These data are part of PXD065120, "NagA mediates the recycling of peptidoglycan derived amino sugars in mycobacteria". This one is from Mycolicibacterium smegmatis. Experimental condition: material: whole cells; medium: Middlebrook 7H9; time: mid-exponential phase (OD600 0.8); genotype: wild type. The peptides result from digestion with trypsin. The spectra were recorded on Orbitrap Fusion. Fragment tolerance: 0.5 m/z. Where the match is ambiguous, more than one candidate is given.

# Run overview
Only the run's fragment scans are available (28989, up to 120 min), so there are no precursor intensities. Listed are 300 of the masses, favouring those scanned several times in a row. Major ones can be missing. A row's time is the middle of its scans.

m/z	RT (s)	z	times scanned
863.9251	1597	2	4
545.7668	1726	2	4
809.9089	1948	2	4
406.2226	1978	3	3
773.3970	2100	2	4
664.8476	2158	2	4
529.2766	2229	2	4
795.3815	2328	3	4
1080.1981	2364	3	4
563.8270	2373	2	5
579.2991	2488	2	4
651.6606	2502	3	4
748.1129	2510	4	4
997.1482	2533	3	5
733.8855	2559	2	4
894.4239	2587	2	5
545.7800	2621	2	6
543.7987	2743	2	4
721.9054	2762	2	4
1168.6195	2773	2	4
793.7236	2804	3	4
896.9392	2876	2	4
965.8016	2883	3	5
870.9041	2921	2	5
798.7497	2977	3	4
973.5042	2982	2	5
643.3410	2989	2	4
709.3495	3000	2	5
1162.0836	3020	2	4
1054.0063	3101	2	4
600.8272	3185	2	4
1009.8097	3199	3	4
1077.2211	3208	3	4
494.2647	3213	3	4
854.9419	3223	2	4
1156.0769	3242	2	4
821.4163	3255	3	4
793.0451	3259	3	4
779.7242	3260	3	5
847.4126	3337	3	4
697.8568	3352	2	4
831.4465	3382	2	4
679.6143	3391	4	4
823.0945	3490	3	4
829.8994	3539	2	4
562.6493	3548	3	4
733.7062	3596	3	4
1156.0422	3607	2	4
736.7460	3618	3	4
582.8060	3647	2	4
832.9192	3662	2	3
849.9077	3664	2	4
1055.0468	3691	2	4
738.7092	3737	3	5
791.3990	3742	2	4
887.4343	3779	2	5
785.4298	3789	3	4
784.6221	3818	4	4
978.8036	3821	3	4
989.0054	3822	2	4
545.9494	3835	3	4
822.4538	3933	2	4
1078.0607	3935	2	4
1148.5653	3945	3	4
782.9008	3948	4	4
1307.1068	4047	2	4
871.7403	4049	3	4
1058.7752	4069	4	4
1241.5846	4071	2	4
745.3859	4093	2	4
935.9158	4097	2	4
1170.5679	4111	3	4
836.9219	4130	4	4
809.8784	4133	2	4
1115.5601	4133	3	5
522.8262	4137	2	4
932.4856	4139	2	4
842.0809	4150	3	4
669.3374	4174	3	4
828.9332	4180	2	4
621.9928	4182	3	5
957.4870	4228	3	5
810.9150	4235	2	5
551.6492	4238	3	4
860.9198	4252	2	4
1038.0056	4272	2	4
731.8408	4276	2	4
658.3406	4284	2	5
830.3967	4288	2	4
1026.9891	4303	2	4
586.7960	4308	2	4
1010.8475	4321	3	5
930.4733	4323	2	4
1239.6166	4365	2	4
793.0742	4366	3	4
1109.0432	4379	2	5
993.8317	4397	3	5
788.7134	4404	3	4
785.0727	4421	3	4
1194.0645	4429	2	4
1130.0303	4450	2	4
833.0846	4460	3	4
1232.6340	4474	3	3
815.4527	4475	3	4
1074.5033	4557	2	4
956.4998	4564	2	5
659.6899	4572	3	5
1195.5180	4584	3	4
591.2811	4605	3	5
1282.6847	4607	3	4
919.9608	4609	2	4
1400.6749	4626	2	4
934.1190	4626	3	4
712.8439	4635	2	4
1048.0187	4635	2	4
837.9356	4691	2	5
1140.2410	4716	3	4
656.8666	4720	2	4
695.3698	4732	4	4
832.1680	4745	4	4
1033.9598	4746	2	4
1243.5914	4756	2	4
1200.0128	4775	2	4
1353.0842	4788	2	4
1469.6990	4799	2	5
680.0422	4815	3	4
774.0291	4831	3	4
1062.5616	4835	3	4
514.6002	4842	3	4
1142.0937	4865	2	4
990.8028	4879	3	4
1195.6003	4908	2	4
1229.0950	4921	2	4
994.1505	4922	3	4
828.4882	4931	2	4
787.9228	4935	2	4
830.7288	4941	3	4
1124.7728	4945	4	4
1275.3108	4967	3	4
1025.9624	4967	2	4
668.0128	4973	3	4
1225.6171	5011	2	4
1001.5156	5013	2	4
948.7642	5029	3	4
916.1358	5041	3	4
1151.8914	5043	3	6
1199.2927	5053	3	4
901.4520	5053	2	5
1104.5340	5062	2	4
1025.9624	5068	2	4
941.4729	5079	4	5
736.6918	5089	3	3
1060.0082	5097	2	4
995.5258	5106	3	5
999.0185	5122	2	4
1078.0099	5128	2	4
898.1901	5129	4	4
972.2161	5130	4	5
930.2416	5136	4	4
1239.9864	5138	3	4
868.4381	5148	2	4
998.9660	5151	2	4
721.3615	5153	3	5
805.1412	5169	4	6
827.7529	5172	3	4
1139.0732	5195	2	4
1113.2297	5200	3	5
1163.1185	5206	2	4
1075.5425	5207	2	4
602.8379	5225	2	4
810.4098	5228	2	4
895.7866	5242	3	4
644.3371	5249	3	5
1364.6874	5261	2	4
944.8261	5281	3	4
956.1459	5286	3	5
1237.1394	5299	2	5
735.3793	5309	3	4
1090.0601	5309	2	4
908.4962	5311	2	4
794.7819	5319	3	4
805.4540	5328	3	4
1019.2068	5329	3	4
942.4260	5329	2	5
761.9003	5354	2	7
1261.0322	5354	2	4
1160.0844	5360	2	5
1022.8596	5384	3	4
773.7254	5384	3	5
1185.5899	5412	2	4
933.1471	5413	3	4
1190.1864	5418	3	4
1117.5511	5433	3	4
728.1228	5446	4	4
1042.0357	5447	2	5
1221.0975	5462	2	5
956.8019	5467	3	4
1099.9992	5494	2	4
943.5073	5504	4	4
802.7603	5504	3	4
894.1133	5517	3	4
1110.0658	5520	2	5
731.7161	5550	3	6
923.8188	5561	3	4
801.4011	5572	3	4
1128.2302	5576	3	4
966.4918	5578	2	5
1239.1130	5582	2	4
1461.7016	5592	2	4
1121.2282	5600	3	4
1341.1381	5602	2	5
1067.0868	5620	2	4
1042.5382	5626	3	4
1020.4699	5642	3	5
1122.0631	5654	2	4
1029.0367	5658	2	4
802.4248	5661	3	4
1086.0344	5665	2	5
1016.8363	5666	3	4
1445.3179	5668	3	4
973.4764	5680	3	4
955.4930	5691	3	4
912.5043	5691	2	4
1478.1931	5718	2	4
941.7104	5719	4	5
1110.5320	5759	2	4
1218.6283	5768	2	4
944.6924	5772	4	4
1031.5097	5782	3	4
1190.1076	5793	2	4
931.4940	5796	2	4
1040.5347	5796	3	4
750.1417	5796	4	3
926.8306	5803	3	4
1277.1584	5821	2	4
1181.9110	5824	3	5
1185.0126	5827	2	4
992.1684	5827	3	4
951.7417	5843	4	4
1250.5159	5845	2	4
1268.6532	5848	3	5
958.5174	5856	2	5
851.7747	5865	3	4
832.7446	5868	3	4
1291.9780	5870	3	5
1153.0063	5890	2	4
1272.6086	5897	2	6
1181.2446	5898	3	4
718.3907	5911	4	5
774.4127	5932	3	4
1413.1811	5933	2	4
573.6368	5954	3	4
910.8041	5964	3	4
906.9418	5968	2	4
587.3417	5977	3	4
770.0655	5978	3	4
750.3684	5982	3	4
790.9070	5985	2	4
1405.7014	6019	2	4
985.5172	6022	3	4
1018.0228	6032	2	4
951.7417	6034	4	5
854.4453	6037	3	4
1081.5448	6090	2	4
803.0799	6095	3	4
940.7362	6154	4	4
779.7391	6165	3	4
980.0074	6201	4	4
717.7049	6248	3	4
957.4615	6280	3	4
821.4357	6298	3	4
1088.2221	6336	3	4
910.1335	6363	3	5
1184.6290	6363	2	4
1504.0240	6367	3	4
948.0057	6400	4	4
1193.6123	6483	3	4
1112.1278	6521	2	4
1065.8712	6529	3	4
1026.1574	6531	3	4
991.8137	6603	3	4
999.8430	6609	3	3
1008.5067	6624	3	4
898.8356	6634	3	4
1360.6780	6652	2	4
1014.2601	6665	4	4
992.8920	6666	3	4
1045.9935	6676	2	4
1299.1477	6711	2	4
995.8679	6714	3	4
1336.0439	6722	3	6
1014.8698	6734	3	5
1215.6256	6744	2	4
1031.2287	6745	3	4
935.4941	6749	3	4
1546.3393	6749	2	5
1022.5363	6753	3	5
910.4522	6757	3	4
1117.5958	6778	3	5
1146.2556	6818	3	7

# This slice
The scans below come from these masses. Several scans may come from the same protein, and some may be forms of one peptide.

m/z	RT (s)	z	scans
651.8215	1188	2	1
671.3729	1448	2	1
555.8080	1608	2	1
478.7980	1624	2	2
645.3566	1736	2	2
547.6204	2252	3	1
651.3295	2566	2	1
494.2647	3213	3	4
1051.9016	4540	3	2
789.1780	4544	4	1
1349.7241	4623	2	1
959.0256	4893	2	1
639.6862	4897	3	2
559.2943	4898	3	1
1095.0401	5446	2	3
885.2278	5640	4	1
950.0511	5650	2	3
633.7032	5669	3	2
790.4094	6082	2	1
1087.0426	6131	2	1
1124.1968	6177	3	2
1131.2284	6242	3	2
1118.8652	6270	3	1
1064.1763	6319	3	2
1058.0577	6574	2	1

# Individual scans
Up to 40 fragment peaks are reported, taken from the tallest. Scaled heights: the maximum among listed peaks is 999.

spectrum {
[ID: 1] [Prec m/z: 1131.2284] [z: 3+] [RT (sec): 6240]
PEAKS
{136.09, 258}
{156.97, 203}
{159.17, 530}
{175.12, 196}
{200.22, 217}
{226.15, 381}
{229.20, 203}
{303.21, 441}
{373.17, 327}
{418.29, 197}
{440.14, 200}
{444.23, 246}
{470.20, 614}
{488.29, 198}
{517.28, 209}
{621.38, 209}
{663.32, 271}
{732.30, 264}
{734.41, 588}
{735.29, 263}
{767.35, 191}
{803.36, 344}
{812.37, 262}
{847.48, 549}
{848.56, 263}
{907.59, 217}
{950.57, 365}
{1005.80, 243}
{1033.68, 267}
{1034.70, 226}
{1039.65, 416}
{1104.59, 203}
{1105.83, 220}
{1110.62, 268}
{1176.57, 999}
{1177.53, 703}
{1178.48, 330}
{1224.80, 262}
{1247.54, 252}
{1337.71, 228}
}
Annotated peaks: {"imm W": 159.17, "y1": 175.12, "y2-NH3": 229.20, "y3": 303.21, "y4": 418.29, "b9++": 517.28, "b6": 663.32, "y8": 732.30, "b7": 734.41, "b7 M+1": 735.29, "y9": 803.36, "b8": 847.48, "b8 M+1": 848.56, "y10": 950.57, "b9": 1033.68, "b10": 1104.59, "y12": 1176.57, "y12 M+1": 1177.53, "y13": 1247.54}
Best candidate: IHEVALALWAQAPGSLDPQFAPEFAAAGDDGAR (prob. 0.90)
From: Deoxyguanosinetriphosphate triphosphohydrolase-like protein (dgt, O52199)

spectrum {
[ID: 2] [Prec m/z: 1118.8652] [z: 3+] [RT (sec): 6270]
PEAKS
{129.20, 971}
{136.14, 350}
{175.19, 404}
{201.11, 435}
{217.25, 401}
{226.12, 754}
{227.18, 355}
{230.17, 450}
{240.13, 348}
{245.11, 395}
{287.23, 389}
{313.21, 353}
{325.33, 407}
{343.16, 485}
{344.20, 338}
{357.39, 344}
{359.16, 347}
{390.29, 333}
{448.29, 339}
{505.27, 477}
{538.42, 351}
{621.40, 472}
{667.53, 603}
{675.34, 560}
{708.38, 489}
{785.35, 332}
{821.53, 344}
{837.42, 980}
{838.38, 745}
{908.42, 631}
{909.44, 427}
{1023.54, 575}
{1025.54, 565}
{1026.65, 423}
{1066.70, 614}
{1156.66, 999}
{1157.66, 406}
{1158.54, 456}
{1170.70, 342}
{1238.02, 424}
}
Annotated peaks: {"imm Y": 136.14, "a2": 201.11, "y4": 448.29, "b6": 621.40, "b7": 708.38, "b8 or y14++": 821.53, "y7": 837.42, "y8": 908.42, "y8 M+1": 909.44, "y9": 1023.54, "b10": 1025.54, "b10 M+1": 1026.65, "b11": 1156.66, "b11 M+1": 1157.66, "y10": 1170.70}
Best candidate: IDGVVHSIGFMPQSGMGINPFFDAPYEDVSK (prob. 0.90)
From: Enoyl-[acyl-carrier-protein] reductase [NADH] (inhA, P42829)

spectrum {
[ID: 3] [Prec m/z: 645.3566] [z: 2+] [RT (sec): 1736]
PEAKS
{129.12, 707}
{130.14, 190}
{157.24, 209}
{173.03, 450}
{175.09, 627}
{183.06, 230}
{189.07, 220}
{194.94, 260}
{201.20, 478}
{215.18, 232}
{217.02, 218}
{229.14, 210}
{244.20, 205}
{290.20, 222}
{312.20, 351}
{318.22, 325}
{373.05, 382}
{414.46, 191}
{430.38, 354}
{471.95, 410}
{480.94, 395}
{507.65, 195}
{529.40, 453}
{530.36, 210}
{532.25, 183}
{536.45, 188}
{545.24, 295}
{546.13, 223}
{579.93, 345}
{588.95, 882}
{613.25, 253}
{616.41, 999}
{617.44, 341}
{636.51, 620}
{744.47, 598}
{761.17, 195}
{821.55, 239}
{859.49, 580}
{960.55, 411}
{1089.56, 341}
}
Annotated peaks: {"a2": 173.03, "y1": 175.09, "b2-H2O": 183.06, "b2": 201.20, "y2-NH3": 229.14, "b3-H2O": 312.20, "y7++": 373.05, "y8++": 430.38, "y9++": 480.94, "y5": 529.40, "y5 M+1": 530.36, "y10-H2O++": 536.45, "y10++": 545.24, "y11++": 588.95, "y6": 616.41, "y6 M+1": 617.44, "precursor-H2O++": 636.51, "y7": 744.47, "y8": 859.49, "y9": 960.55, "y10": 1089.56}
Best candidate: LSETDKSGLLAR (prob. 0.99)
From: 3-hydroxybutyryl-CoA dehydrogenase (MSMEG_4115, A0QZQ9)

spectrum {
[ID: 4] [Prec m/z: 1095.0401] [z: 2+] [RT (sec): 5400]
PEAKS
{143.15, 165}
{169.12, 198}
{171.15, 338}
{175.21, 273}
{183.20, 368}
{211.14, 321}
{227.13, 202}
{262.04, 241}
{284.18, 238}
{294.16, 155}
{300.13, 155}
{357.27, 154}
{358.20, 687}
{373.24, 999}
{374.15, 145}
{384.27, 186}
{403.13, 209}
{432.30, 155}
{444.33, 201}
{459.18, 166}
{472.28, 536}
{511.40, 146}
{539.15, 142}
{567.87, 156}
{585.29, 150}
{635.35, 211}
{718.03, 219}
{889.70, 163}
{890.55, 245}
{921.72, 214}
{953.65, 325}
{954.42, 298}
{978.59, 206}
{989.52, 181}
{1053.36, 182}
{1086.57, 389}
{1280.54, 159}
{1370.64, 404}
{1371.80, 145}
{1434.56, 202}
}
Annotated peaks: {"a2": 143.15, "b2": 171.15, "y1": 175.21, "b3": 284.18, "y3": 373.24, "y3 M+1": 374.15, "y5": 635.35, "y14++": 718.03, "y18++": 953.65, "y8": 954.42, "y9": 1053.36, "y12": 1280.54, "y14": 1434.56}
Best candidate: AVLPIM(ox)NPGGGIVGM(ox)DFDPTR (prob. 0.90)
From: Enoyl-[acyl-carrier-protein] reductase [NADH] (inhA, P42829)

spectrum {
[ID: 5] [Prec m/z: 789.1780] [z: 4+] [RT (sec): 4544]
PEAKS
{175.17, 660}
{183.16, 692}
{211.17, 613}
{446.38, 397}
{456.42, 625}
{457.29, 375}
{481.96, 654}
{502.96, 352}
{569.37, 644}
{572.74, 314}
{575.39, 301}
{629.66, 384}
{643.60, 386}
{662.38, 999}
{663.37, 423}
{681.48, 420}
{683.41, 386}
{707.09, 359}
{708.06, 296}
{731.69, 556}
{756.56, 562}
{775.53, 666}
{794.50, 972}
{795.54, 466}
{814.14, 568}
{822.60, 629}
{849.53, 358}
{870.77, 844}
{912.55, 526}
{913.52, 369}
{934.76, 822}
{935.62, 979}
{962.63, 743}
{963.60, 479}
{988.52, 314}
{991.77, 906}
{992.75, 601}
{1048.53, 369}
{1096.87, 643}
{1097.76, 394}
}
Annotated peaks: {"y1": 175.17, "b8++": 446.38, "b9++": 481.96, "b5": 569.37, "y5": 575.39, "b12++": 643.60, "y6": 662.38, "y6 M+1": 663.37, "y12++": 707.09, "y19+++": 731.69, "y7": 775.53, "b7": 794.50, "b7 M+1": 795.54, "y14++": 814.14, "y15++": 870.77, "y8": 912.55, "y8 M+1": 913.52, "b9": 962.63, "b9 M+1": 963.60, "y17++": 991.77, "y19++": 1096.87}
Best candidate: IADRLPKPAPLLELDVQNEEHLSTLADR (prob. 0.99)
From: Enoyl-[acyl-carrier-protein] reductase [NADH] (inhA, P42829)

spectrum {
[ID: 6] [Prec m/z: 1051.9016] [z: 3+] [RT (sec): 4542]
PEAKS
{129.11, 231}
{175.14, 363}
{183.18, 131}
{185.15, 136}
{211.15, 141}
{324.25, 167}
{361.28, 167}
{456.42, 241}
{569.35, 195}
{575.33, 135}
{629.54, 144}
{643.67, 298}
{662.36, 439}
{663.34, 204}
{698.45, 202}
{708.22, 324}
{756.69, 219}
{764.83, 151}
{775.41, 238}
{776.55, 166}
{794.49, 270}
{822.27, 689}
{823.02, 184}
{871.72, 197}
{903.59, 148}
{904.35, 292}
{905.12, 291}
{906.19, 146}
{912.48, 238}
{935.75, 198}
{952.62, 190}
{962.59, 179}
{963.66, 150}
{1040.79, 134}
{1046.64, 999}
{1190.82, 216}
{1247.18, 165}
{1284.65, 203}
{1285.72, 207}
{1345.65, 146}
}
Same neutral mass as scan 5, at another charge and at about the same time. Shared peaks include scan 5's b7, b9, b12++, y1, y5, y6, y7 and y8.
Annotated peaks: {"y1": 175.14, "b2": 185.15, "y3": 361.28, "b5": 569.35, "y5": 575.33, "b12++": 643.67, "y6": 662.36, "y6 M+1": 663.34, "b13++": 708.22, "b14++": 764.83, "y7": 775.41, "b7": 794.49, "b15++": 822.27, "b16++": 871.72, "y8": 912.48, "b17++": 935.75, "b9": 962.59, "y11": 1284.65, "b12": 1285.72}
Best candidate: IADRLPKPAPLLELDVQNEEHLSTLADR (prob. 0.99)
From: Enoyl-[acyl-carrier-protein] reductase [NADH] (inhA, P42829)

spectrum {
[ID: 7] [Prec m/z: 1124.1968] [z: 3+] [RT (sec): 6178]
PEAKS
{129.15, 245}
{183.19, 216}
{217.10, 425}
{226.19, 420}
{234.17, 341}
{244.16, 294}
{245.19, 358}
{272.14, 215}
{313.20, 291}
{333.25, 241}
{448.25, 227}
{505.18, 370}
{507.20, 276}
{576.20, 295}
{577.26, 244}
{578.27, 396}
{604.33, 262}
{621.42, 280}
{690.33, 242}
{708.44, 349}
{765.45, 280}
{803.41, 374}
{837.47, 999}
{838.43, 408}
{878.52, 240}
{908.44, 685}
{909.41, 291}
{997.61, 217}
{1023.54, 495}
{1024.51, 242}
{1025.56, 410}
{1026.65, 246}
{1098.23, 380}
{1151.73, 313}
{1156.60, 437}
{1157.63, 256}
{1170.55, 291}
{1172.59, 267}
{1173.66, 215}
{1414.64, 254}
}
Relative to scan 2, the neutral mass is about 15.99 Da heavier. Recurring here: scan 2's b7, b10, b11, y4, y7, y8, y9 and y10.
Annotated peaks: {"y1-H2O": 129.15, "y2-NH3": 217.10, "y2": 234.17, "y3": 333.25, "y4": 448.25, "y5": 577.26, "b6-NH3": 604.33, "b6": 621.42, "b7-H2O": 690.33, "b7": 708.44, "b8-H2O": 803.41, "y7": 837.47, "y7 M+1": 838.43, "b9": 878.52, "y8": 908.44, "y8 M+1": 909.41, "a10": 997.61, "y9": 1023.54, "y9 M+1": 1024.51, "b10": 1025.56, "b10 M+1": 1026.65, "b11": 1156.60, "b11 M+1": 1157.63, "y10": 1170.55, "y12": 1414.64}
Best candidate: IDGVVHSIGFMPQSGM(ox)GINPFFDAPYEDVSK (prob. 0.70); IDGVVHSIGFM(ox)PQSGMGINPFFDAPYEDVSK (prob. 0.15)
The fragments leave the site open.
From: Enoyl-[acyl-carrier-protein] reductase [NADH] (inhA, P42829)

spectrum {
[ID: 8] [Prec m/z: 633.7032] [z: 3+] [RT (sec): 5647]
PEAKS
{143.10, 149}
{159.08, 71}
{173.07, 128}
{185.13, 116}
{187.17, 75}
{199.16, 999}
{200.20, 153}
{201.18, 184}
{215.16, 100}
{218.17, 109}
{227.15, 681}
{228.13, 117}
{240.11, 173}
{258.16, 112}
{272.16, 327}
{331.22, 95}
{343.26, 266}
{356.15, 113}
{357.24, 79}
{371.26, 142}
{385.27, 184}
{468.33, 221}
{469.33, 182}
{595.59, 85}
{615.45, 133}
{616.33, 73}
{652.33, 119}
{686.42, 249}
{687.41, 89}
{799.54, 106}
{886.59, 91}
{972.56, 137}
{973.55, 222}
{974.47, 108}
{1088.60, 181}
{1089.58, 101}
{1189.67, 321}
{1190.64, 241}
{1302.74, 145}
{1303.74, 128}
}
Annotated peaks: {"a2": 199.16, "y2-NH3": 201.18, "y2": 218.17, "b2": 227.15, "y3": 331.22, "y4": 468.33, "y11++": 595.59, "y5": 615.45, "y12++": 652.33, "y6": 686.42, "y6 M+1": 687.41, "y7": 799.54, "y8": 886.59, "y9": 973.55, "y9 M+1": 974.47, "y10": 1088.60, "y10 M+1": 1089.58, "y11": 1189.67, "y11 M+1": 1190.64, "y12": 1302.74, "y12 M+1": 1303.74}
Best candidate: ILVTGIITDSSIAFHIAK (prob. 0.99)
From: Enoyl-[acyl-carrier-protein] reductase [NADH] (inhA, P42829)

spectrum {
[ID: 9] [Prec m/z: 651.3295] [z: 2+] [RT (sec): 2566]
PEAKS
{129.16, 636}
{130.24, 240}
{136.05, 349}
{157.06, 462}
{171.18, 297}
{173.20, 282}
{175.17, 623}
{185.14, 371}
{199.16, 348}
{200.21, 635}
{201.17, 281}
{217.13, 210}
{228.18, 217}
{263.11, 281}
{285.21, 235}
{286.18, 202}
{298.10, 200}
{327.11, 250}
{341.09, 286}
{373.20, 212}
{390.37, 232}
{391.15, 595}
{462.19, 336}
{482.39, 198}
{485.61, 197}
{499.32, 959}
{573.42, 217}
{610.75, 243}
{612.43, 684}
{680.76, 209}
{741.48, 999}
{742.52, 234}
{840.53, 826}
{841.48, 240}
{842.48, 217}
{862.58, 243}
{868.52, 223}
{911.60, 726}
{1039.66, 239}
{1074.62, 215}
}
Annotated peaks: {"y1-H2O": 157.06, "y1": 175.17, "b2": 263.11, "y2-H2O": 285.21, "b3-H2O": 373.20, "b3": 391.15, "b4": 462.19, "y4-NH3": 482.39, "y4": 499.32, "y5": 612.43, "y6": 741.48, "y6 M+1": 742.52, "y7": 840.53, "y7 M+1": 841.48, "y8": 911.60, "y9": 1039.66}
Best candidate: M(ox)DQAVELPVQR (prob. 0.99)
From: Thiamine-phosphate synthase (thiE, A0QQK7)

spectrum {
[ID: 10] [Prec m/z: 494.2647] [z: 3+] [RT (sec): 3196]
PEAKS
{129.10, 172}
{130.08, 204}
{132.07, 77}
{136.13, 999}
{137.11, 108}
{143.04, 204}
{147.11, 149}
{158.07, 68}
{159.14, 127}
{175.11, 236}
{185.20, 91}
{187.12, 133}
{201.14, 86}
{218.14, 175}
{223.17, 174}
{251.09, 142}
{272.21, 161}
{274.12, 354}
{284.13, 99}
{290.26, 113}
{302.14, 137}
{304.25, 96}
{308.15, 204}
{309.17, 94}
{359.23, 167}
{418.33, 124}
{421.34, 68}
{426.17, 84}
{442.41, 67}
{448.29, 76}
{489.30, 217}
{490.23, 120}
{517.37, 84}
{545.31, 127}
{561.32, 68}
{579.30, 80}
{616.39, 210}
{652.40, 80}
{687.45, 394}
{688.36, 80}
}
Annotated peaks: {"y1-H2O": 129.10, "y1-NH3": 130.08, "imm Y": 136.13, "a2": 143.04, "y1": 147.11, "y2-NH3": 201.14, "y2": 218.14, "b3": 308.15, "y4": 418.33, "b4": 421.34, "y5": 489.30, "b6-H2O": 561.32, "b6": 579.30, "y6": 652.40}
Best candidate: GIHISAYSYASLAK (prob. 0.99)
From: Enoyl-[acyl-carrier-protein] reductase [NADH] (inhA, P42829)

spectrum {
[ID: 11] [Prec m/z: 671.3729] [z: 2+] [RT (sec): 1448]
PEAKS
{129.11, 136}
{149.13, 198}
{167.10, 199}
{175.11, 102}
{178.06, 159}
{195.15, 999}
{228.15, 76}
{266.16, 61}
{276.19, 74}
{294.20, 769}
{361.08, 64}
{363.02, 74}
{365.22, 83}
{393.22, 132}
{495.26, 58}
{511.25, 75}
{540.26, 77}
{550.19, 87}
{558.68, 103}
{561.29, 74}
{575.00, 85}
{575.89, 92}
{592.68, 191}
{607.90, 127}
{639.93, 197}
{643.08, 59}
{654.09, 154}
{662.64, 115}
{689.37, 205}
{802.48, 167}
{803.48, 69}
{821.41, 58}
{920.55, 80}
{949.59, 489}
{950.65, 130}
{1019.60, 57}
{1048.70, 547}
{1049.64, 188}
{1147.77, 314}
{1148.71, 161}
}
Annotated peaks: {"y1-H2O": 129.11, "a2": 167.10, "b2-NH3": 178.06, "b2": 195.15, "a3": 266.16, "b3-H2O": 276.19, "b3": 294.20, "a4": 365.22, "b4": 393.22, "b5": 540.26, "y12++": 643.08, "precursor-H2O++": 662.64, "y7": 689.37, "y8": 802.48, "y8 M+1": 803.48, "y9": 949.59, "y9 M+1": 950.65, "y10": 1048.70, "y10 M+1": 1049.64, "y11": 1147.77, "y11 M+1": 1148.71}
Best candidate: GHVVFINSGAGRK (prob. 0.99)
From: Short-chain dehydrogenase/reductase SDR (MSMEI_6728, I7GGS2)

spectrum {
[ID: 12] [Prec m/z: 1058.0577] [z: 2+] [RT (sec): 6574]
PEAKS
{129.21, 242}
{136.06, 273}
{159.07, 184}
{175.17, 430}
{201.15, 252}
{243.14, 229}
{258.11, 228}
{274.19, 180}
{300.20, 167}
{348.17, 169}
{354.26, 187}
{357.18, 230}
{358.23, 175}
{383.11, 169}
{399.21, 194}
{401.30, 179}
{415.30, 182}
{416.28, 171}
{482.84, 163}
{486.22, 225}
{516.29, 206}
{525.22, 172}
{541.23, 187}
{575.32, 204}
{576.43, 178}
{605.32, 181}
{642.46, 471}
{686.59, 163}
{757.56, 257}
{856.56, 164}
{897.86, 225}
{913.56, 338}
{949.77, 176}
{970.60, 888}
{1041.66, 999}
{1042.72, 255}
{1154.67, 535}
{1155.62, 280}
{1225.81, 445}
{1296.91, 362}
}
Annotated peaks: {"y1": 175.17, "a3": 258.11, "b4": 357.18, "y3-NH3": 399.21, "y3": 416.28, "b5": 486.22, "a6": 605.32, "y5": 642.46, "y6": 757.56, "y7": 856.56, "y8": 913.56, "y9": 970.60, "y10": 1041.66, "y10 M+1": 1042.72, "y11": 1154.67, "y11 M+1": 1155.62, "y12": 1225.81, "y13": 1296.91}
Best candidate: GDLAEFADAALAGGVDLIQLR (prob. 0.99)
From: Thiamine-phosphate synthase (thiE, A0QQK7)

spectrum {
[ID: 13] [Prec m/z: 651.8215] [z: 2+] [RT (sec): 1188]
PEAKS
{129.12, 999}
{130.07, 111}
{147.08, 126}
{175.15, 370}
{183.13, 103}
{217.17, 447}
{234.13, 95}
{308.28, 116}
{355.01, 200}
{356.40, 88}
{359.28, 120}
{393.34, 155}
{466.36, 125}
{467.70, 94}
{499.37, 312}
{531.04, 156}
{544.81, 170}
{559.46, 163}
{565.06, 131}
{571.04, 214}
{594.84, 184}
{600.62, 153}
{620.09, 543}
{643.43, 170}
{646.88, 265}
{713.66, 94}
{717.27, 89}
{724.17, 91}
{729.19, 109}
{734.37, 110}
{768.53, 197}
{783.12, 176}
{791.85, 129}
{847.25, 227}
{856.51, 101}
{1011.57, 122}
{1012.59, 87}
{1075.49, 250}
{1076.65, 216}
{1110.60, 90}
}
Annotated peaks: {"y1-H2O": 129.12, "y1": 147.08, "y2-NH3": 217.17, "y2": 234.13, "y11": 1075.49, "y11 M+1": 1076.65}
Best candidate: KVSAGM(ox)ASYSASK (prob. 0.90)
From: Short-chain dehydrogenase/reductase SDR (MSMEI_6728, I7GGS2)

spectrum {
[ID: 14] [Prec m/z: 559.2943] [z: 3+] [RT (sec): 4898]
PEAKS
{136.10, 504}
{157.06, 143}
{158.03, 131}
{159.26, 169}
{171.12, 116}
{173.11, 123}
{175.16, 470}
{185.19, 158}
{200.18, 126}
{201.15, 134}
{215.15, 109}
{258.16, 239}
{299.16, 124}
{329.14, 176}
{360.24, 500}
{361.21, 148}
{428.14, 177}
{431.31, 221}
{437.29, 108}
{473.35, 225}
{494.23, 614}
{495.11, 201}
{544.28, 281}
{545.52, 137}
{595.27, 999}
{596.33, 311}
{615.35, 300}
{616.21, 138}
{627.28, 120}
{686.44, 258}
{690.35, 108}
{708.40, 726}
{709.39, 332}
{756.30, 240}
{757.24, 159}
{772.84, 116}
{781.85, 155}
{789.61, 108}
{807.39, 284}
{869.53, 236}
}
Annotated peaks: {"y1-H2O": 157.06, "b2": 171.12, "y1": 175.16, "b3": 299.16, "b4": 428.14, "y3": 437.29, "y4": 494.23, "y4 M+1": 495.11, "y5": 595.27, "y5 M+1": 596.33, "b7": 627.28, "y6-H2O": 690.35, "y6": 708.40, "y6 M+1": 709.39, "b8": 756.30, "y7": 807.39, "b9": 869.53}
Best candidate: VAQEAGAELVLTGFDR (prob. 0.99)
From: Enoyl-[acyl-carrier-protein] reductase [NADH] (inhA, P42829)

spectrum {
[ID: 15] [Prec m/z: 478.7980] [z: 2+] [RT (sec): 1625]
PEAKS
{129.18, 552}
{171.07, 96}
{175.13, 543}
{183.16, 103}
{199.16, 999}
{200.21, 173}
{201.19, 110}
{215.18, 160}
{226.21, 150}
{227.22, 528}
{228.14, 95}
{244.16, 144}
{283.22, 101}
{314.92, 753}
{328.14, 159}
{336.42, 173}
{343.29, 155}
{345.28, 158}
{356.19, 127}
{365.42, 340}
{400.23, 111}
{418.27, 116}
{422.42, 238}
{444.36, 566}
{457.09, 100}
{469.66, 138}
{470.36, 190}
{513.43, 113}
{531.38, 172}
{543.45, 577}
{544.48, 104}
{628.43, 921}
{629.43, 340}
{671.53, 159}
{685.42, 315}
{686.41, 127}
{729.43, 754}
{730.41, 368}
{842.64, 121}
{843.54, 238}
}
Annotated peaks: {"b2": 171.07, "y1": 175.13, "y2-NH3": 215.18, "y6++": 336.42, "y3": 345.28, "y8++": 422.42, "y4": 444.36, "precursor-H2O++": 469.66, "b5": 513.43, "y5": 543.45, "y5 M+1": 544.48, "y6": 671.53, "y8": 843.54}
Best candidate: IGDKVVLGR (prob. 0.99)
From: Hexapeptide transferase family protein (MSMEI_1024, I7FB24)

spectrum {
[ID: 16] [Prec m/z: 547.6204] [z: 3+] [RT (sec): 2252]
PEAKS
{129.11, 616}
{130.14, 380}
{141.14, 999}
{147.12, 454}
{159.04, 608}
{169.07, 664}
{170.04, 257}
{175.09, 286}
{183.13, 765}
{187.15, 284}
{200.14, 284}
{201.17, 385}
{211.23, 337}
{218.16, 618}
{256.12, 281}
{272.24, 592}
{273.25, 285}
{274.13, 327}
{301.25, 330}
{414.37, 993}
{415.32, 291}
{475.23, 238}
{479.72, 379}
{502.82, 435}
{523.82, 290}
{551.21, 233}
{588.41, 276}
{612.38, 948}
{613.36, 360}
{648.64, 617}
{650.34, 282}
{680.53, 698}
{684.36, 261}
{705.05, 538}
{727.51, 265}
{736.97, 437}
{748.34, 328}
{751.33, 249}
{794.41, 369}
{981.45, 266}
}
Annotated peaks: {"y1-H2O": 129.11, "a2": 141.14, "y1": 147.12, "imm W": 159.04, "b2": 169.07, "y2-H2O": 200.14, "y2": 218.16, "y4": 414.37, "y4 M+1": 415.32, "y6": 612.38, "y6 M+1": 613.36, "y12++": 680.53, "y7": 727.51, "y13++": 736.97, "b14++": 748.34}
Best candidate: APLGWNM(ox)KDPTPVAK (prob. 0.99)
From: Enoyl-[acyl-carrier-protein] reductase [NADH] (inhA, P42829)

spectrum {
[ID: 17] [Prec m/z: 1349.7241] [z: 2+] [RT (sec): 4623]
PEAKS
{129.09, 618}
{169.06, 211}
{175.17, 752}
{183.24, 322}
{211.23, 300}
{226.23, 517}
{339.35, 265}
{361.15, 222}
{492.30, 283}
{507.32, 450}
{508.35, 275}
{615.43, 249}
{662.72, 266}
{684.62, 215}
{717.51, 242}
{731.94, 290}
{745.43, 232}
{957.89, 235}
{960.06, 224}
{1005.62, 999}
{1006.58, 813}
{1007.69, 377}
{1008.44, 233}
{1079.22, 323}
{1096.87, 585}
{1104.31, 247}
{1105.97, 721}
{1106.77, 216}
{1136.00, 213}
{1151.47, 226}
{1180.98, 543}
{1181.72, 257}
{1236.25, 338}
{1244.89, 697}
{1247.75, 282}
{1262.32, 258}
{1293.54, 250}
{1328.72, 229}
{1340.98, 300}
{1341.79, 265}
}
Against scan 5, this peptide measures about 455.25 Da lighter. Recurring here: scan 5's y1 and y19++. Shifted by that mass: that scan's b7 to 339.35 (b3 here), b9 to 507.32 (b5 here).
Annotated peaks: {"y1": 175.17, "a2": 183.24, "b2": 211.23, "b3": 339.35, "y3": 361.15, "b5": 507.32, "b7": 717.51, "y19++": 1096.87, "y21++": 1180.98, "y22++": 1244.89, "y23++": 1293.54, "precursor-H2O++": 1340.98}
Best candidate: LPKPAPLLELDVQNEEHLSTLADR (prob. 0.90)
From: Enoyl-[acyl-carrier-protein] reductase [NADH] (inhA, P42829)

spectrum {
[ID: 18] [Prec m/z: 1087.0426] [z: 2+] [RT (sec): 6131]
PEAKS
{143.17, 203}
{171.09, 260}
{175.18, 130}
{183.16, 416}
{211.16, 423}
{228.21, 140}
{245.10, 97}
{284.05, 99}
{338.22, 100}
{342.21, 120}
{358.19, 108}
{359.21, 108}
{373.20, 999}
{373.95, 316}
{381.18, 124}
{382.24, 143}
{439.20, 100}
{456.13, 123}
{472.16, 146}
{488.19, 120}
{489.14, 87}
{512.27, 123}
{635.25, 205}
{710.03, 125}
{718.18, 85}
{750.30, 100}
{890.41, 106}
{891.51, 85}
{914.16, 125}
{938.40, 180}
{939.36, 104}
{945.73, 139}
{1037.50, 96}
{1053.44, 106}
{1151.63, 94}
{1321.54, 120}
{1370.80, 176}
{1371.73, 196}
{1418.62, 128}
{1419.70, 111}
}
Against scan 4, this peptide measures about 15.99 Da lighter. Recurring here: scan 4's b2, b3, y1, y3 and y5. Shifted by that mass, divided by the ion's charge: scan 4's y8 to 938.40, y9 to 1037.50, y14 to 1418.62, y14++ to 710.03, y18++ to 945.73.
Annotated peaks: {"a2": 143.17, "b2": 171.09, "y1": 175.18, "b3": 284.05, "y3": 373.20, "b4": 381.18, "y4": 488.19, "y5": 635.25, "y14++": 710.03, "y6": 750.30, "y8": 938.40, "y8 M+1": 939.36, "y18++": 945.73, "y9": 1037.50, "y13": 1321.54, "y14": 1418.62, "y14 M+1": 1419.70}
Best candidate: AVLPIM(ox)NPGGGIVGMDFDPTR (prob. 0.99)
From: Enoyl-[acyl-carrier-protein] reductase [NADH] (inhA, P42829)

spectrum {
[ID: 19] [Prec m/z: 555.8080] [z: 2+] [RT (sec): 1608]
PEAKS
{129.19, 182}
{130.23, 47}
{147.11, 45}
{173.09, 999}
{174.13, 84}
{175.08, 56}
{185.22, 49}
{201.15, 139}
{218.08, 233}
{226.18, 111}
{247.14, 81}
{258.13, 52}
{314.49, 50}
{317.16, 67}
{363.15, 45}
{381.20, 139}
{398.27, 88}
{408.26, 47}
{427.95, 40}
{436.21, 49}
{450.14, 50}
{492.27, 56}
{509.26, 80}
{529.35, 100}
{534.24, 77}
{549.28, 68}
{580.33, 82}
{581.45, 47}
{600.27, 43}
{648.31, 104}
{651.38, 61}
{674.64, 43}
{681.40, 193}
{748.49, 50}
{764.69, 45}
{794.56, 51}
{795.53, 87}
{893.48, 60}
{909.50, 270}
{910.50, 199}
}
Annotated peaks: {"y1-H2O": 129.19, "y1": 147.11, "b2": 218.08, "b3": 317.16, "y7": 681.40, "b8-H2O": 748.49, "y8": 794.56, "y9": 893.48}
Best candidate: GC(cam)VLGAHAVVK (prob. 0.90)
From: Hexapeptide transferase family protein (MSMEI_1024, I7FB24)

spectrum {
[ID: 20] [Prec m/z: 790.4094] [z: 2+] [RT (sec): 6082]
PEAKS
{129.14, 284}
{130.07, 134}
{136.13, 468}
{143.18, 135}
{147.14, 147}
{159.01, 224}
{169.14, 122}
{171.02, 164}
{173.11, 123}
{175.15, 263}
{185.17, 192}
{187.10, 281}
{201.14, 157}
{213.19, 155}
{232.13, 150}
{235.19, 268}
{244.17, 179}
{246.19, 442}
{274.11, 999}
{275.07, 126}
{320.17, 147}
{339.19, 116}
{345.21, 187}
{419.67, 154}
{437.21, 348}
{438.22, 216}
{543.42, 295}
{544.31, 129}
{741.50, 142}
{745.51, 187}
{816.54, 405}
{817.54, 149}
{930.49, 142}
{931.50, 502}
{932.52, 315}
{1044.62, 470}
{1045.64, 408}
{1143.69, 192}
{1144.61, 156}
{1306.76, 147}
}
Annotated peaks: {"imm Y": 136.13, "imm W": 159.01, "y1": 175.15, "y2": 232.13, "a2": 246.19, "b2": 274.11, "y3": 345.21, "b3": 437.21, "y5": 543.42, "y5 M+1": 544.31, "y7": 745.51, "y8": 816.54, "y8 M+1": 817.54, "y9": 931.50, "y9 M+1": 932.52, "y10": 1044.62, "y11": 1143.69, "y11 M+1": 1144.61, "y12": 1306.76}
Best candidate: SWYVIDASDVVLGR (prob. 0.99)
From: Large ribosomal subunit protein uL13 (rplM, A0QSP8)

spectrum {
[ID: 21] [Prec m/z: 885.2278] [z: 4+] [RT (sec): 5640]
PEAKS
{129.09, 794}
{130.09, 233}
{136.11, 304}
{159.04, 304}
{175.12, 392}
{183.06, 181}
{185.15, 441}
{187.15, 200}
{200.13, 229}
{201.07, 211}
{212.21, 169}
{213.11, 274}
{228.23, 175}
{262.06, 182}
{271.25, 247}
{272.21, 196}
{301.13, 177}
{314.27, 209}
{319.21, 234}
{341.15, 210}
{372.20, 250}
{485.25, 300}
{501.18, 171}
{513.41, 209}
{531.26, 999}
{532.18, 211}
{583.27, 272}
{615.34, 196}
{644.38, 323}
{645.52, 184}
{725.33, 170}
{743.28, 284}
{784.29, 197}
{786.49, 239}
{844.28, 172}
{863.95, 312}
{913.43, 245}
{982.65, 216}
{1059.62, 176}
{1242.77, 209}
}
Annotated peaks: {"y1-H2O": 129.09, "b2": 159.04, "y2-H2O": 200.13, "y3-H2O": 301.13, "y3": 319.21, "b4": 372.20, "b5": 485.25, "y5": 531.26, "y5 M+1": 532.18, "y6": 644.38, "y7-H2O": 725.33, "y7": 743.28, "y9": 913.43}
Best candidate: ASVNIKPLEDKILVQANEAETTTASGLVIPDTAK as its M+1 isotope (prob. 0.90)
From: Co-chaperonin GroES (groES, A0QSS3)

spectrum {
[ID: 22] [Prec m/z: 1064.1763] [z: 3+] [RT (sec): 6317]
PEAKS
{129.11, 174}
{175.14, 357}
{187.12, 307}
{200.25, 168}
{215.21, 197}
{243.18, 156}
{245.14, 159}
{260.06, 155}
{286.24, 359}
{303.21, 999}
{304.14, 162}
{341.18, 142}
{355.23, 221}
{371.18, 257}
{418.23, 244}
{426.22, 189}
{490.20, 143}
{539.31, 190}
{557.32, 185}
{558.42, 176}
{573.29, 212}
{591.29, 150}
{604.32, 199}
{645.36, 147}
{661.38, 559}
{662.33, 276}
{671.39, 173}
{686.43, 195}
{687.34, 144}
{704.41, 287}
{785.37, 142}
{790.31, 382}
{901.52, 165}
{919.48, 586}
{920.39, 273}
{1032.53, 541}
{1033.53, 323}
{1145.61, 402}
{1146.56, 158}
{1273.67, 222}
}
Annotated peaks: {"y1": 175.14, "a2": 187.12, "b2": 215.21, "b3": 286.24, "y2": 303.21, "y3": 418.23, "b6-H2O or y9++": 573.29, "b6": 591.29, "y4": 604.32, "y5": 661.38, "y5 M+1": 662.33, "b7-H2O": 686.43, "b7": 704.41, "b8-H2O": 785.37, "y6": 790.31, "y7-H2O": 901.52, "y7": 919.48, "y7 M+1": 920.39, "y8": 1032.53, "y8 M+1": 1033.53, "y9": 1145.61, "y9 M+1": 1146.56, "y10 or b14": 1273.67}
Best candidate: TLAM(ox)SAIVGGALGDEAGQQMQLLEEGWDQR (prob. 0.85)
From: Enoyl-[acyl-carrier-protein] reductase [NADH] (inhA, P42829)

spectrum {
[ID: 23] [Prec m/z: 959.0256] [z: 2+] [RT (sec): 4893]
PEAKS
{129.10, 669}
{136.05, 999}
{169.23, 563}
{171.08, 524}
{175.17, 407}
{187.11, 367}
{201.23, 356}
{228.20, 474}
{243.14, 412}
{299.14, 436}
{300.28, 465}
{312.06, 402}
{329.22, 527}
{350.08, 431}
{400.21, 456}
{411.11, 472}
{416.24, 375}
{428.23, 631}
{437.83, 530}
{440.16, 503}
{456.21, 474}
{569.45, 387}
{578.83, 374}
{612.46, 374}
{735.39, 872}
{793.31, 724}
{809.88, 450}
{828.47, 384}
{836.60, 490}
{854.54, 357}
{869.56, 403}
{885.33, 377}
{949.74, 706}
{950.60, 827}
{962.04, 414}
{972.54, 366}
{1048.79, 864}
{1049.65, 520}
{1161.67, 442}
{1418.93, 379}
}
Against scan 14, this peptide measures about 241.18 Da heavier. The peaks in common include scan 14's b2, b3, b4 and b9. Moved by the same mass: scan 14's y1 to 416.24 (y3 here), y4 to 735.39 (y6 here), y5 to 836.60 (y7 here), y7 to 1048.79 (y9 here).
Annotated peaks: {"y1-H2O": 129.10, "b2": 171.08, "b3": 299.14, "a4": 400.21, "y3": 416.24, "b4": 428.23, "y6": 735.39, "y15++": 809.88, "y7": 836.60, "b9": 869.56, "y9": 1048.79, "y9 M+1": 1049.65, "y10": 1161.67, "y13": 1418.93}
Best candidate: VAQEAGAELVLTGFDRLK (prob. 0.99)
From: Enoyl-[acyl-carrier-protein] reductase [NADH] (inhA, P42829)

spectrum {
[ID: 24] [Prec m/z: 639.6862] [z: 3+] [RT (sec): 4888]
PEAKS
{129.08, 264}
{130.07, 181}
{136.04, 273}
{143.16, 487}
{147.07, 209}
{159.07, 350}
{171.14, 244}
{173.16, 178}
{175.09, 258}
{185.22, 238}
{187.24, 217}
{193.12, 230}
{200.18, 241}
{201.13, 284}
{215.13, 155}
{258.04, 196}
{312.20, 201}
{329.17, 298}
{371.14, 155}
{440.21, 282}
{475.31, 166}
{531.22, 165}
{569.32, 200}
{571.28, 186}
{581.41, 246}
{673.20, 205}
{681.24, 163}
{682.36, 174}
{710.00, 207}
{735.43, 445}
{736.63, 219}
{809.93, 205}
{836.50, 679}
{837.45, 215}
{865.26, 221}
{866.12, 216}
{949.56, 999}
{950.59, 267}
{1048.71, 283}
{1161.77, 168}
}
Same neutral mass as scan 23, at another charge and at about the same time. Recurring here: that scan's b2, y6, y7, y9, y10 and y15++.
Annotated peaks: {"y1-H2O": 129.08, "a2": 143.16, "y1": 147.07, "b2": 171.14, "y8++": 475.31, "y4": 531.22, "y10++": 581.41, "y12++": 681.24, "y13++": 710.00, "y6": 735.43, "y15++": 809.93, "y7": 836.50, "y7 M+1": 837.45, "y8": 949.56, "y8 M+1": 950.59, "y9": 1048.71, "y10": 1161.77}
Best candidate: VAQEAGAELVLTGFDRLK (prob. 0.99)
From: Enoyl-[acyl-carrier-protein] reductase [NADH] (inhA, P42829)

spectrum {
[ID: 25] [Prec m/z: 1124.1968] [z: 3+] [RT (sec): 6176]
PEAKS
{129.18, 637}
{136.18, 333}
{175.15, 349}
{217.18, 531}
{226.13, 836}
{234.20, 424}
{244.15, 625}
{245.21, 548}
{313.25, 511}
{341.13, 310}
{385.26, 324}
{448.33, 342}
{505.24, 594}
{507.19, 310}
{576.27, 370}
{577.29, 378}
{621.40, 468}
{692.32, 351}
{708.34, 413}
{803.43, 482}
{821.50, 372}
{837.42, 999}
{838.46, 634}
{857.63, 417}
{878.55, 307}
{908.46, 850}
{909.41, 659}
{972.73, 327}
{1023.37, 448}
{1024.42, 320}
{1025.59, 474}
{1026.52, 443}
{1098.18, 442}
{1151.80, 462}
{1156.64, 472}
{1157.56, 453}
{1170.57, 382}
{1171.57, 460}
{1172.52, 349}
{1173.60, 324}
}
Against scan 2, the neutral mass is about 15.99 Da heavier. The peaks in common include that scan's b7, b10, b11, y4, y7, y8, y9 and y10.
Annotated peaks: {"y1-H2O": 129.18, "imm Y": 136.18, "y2": 234.20, "b4": 385.26, "y4": 448.33, "y5": 577.29, "b6": 621.40, "b7": 708.34, "b8-H2O": 803.43, "b8": 821.50, "y7": 837.42, "y7 M+1": 838.46, "b9": 878.55, "y8": 908.46, "y9": 1023.37, "y9 M+1": 1024.42, "b10": 1025.59, "b11": 1156.64, "y10": 1170.57}
Best candidate: IDGVVHSIGFMPQSGM(ox)GINPFFDAPYEDVSK (prob. 0.60); IDGVVHSIGFM(ox)PQSGMGINPFFDAPYEDVSK (prob. 0.30)
The fragments leave the site open.
From: Enoyl-[acyl-carrier-protein] reductase [NADH] (inhA, P42829)

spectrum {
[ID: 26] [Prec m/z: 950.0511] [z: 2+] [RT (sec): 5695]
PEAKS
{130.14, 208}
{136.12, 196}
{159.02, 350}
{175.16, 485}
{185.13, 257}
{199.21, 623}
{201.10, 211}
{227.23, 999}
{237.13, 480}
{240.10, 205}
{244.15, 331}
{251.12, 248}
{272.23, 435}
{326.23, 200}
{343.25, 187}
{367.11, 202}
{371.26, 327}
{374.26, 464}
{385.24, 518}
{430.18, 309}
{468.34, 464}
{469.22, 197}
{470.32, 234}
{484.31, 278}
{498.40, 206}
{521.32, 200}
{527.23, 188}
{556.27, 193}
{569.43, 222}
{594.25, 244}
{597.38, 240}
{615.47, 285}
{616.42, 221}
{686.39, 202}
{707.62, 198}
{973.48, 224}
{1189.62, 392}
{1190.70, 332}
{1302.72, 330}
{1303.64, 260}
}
The same neutral mass as scan 8, at another charge. The peaks in common include scan 8's b2, y4, y5, y6, y9, y11 and y12.
Annotated peaks: {"y1-NH3": 130.14, "a2": 199.21, "y2-NH3": 201.10, "b2": 227.23, "b3": 326.23, "y4": 468.34, "y4 M+1": 469.22, "b5": 484.31, "a6": 569.43, "b6": 597.38, "y5": 615.47, "y6": 686.39, "y9": 973.48, "y11": 1189.62, "y11 M+1": 1190.70, "y12": 1302.72, "y12 M+1": 1303.64}
Best candidate: ILVTGIITDSSIAFHIAK (prob. 0.99)
From: Enoyl-[acyl-carrier-protein] reductase [NADH] (inhA, P42829)

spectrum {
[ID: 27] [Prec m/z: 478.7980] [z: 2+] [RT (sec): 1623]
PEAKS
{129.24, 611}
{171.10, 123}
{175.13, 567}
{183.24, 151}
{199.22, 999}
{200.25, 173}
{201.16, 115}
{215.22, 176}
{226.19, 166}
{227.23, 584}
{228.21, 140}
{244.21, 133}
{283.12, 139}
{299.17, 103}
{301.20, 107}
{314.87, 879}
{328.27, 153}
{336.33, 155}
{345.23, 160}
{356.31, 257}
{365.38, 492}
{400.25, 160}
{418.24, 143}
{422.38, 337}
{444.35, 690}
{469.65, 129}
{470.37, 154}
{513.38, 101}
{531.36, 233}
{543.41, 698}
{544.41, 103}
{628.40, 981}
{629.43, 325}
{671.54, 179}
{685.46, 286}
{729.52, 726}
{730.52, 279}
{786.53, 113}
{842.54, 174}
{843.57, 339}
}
The same precursor as scan 15 and at about the same time. The peaks in common include that scan's y1, y3, y4, y5, y6, y6++, y8 and y8++.
Annotated peaks: {"b2": 171.10, "y1": 175.13, "y2-NH3": 215.22, "y3-NH3": 328.27, "y6++": 336.33, "y3": 345.23, "y8++": 422.38, "y4": 444.35, "precursor-H2O++": 469.65, "b5": 513.38, "y5": 543.41, "y5 M+1": 544.41, "y6": 671.54, "y7": 786.53, "y8": 843.57}
Best candidate: IGDKVVLGR (prob. 0.99)
From: Hexapeptide transferase family protein (MSMEI_1024, I7FB24)

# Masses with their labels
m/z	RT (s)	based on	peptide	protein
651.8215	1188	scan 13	KVSAGM(ox)ASYSASK	Short-chain dehydrogenase/reductase SDR (I7GGS2)
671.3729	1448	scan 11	GHVVFINSGAGRK	Short-chain dehydrogenase/reductase SDR (I7GGS2)
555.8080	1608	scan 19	GC(cam)VLGAHAVVK	Hexapeptide transferase family protein (I7FB24)
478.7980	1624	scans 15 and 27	IGDKVVLGR	Hexapeptide transferase family protein (I7FB24)
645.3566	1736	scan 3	LSETDKSGLLAR	3-hydroxybutyryl-CoA dehydrogenase (A0QZQ9)
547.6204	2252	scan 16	APLGWNM(ox)KDPTPVAK	inhA
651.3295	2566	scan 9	M(ox)DQAVELPVQR	thiE
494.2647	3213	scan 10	GIHISAYSYASLAK	inhA
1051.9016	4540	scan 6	IADRLPKPAPLLELDVQNEEHLSTLADR	inhA
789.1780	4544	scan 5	IADRLPKPAPLLELDVQNEEHLSTLADR	inhA
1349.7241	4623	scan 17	LPKPAPLLELDVQNEEHLSTLADR	inhA
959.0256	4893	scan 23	VAQEAGAELVLTGFDRLK	inhA
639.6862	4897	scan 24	VAQEAGAELVLTGFDRLK	inhA
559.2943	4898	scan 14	VAQEAGAELVLTGFDR	inhA
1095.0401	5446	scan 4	AVLPIM(ox)NPGGGIVGM(ox)DFDPTR	inhA
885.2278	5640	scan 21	ASVNIKPLEDKILVQANEAETTTASGLVIPDTAK as its M+1 isotope	groES
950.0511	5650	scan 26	ILVTGIITDSSIAFHIAK	inhA
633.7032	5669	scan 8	ILVTGIITDSSIAFHIAK	inhA
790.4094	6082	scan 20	SWYVIDASDVVLGR	rplM
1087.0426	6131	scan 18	AVLPIM(ox)NPGGGIVGMDFDPTR	inhA
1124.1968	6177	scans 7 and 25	IDGVVHSIGFMPQSGM(ox)GINPFFDAPYEDVSK (site uncertain)	inhA
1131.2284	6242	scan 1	IHEVALALWAQAPGSLDPQFAPEFAAAGDDGAR	dgt
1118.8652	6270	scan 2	IDGVVHSIGFMPQSGMGINPFFDAPYEDVSK	inhA
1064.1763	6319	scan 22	TLAM(ox)SAIVGGALGDEAGQQMQLLEEGWDQR	inhA
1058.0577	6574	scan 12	GDLAEFADAALAGGVDLIQLR	thiE

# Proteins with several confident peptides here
- Scans 2, 4, 5, 6, 7, 8, 10, 14, 16, 17, 18, 22, 23, 24, 25 and 26: 10 peptides of Enoyl-[acyl-carrier-protein] reductase [NADH] (inhA, P42829). These scans cover residues 10-45, 50-77, 88-153 and 196-240 of its 269 residues.
- Scans 9 and 12: 2 peptides of Thiamine-phosphate synthase (thiE, A0QQK7). These scans cover residues 1-11 and 28-48 of its 227 residues.
- Scans 11 and 13: 2 peptides of Short-chain dehydrogenase/reductase SDR (MSMEI_6728, I7GGS2). These scans cover residues 119-143 of its 221 residues.
- Scans 15, 19 and 27: 2 peptides of Hexapeptide transferase family protein (MSMEI_1024, I7FB24). These scans cover residues 108-116 and 187-197 of its 247 residues.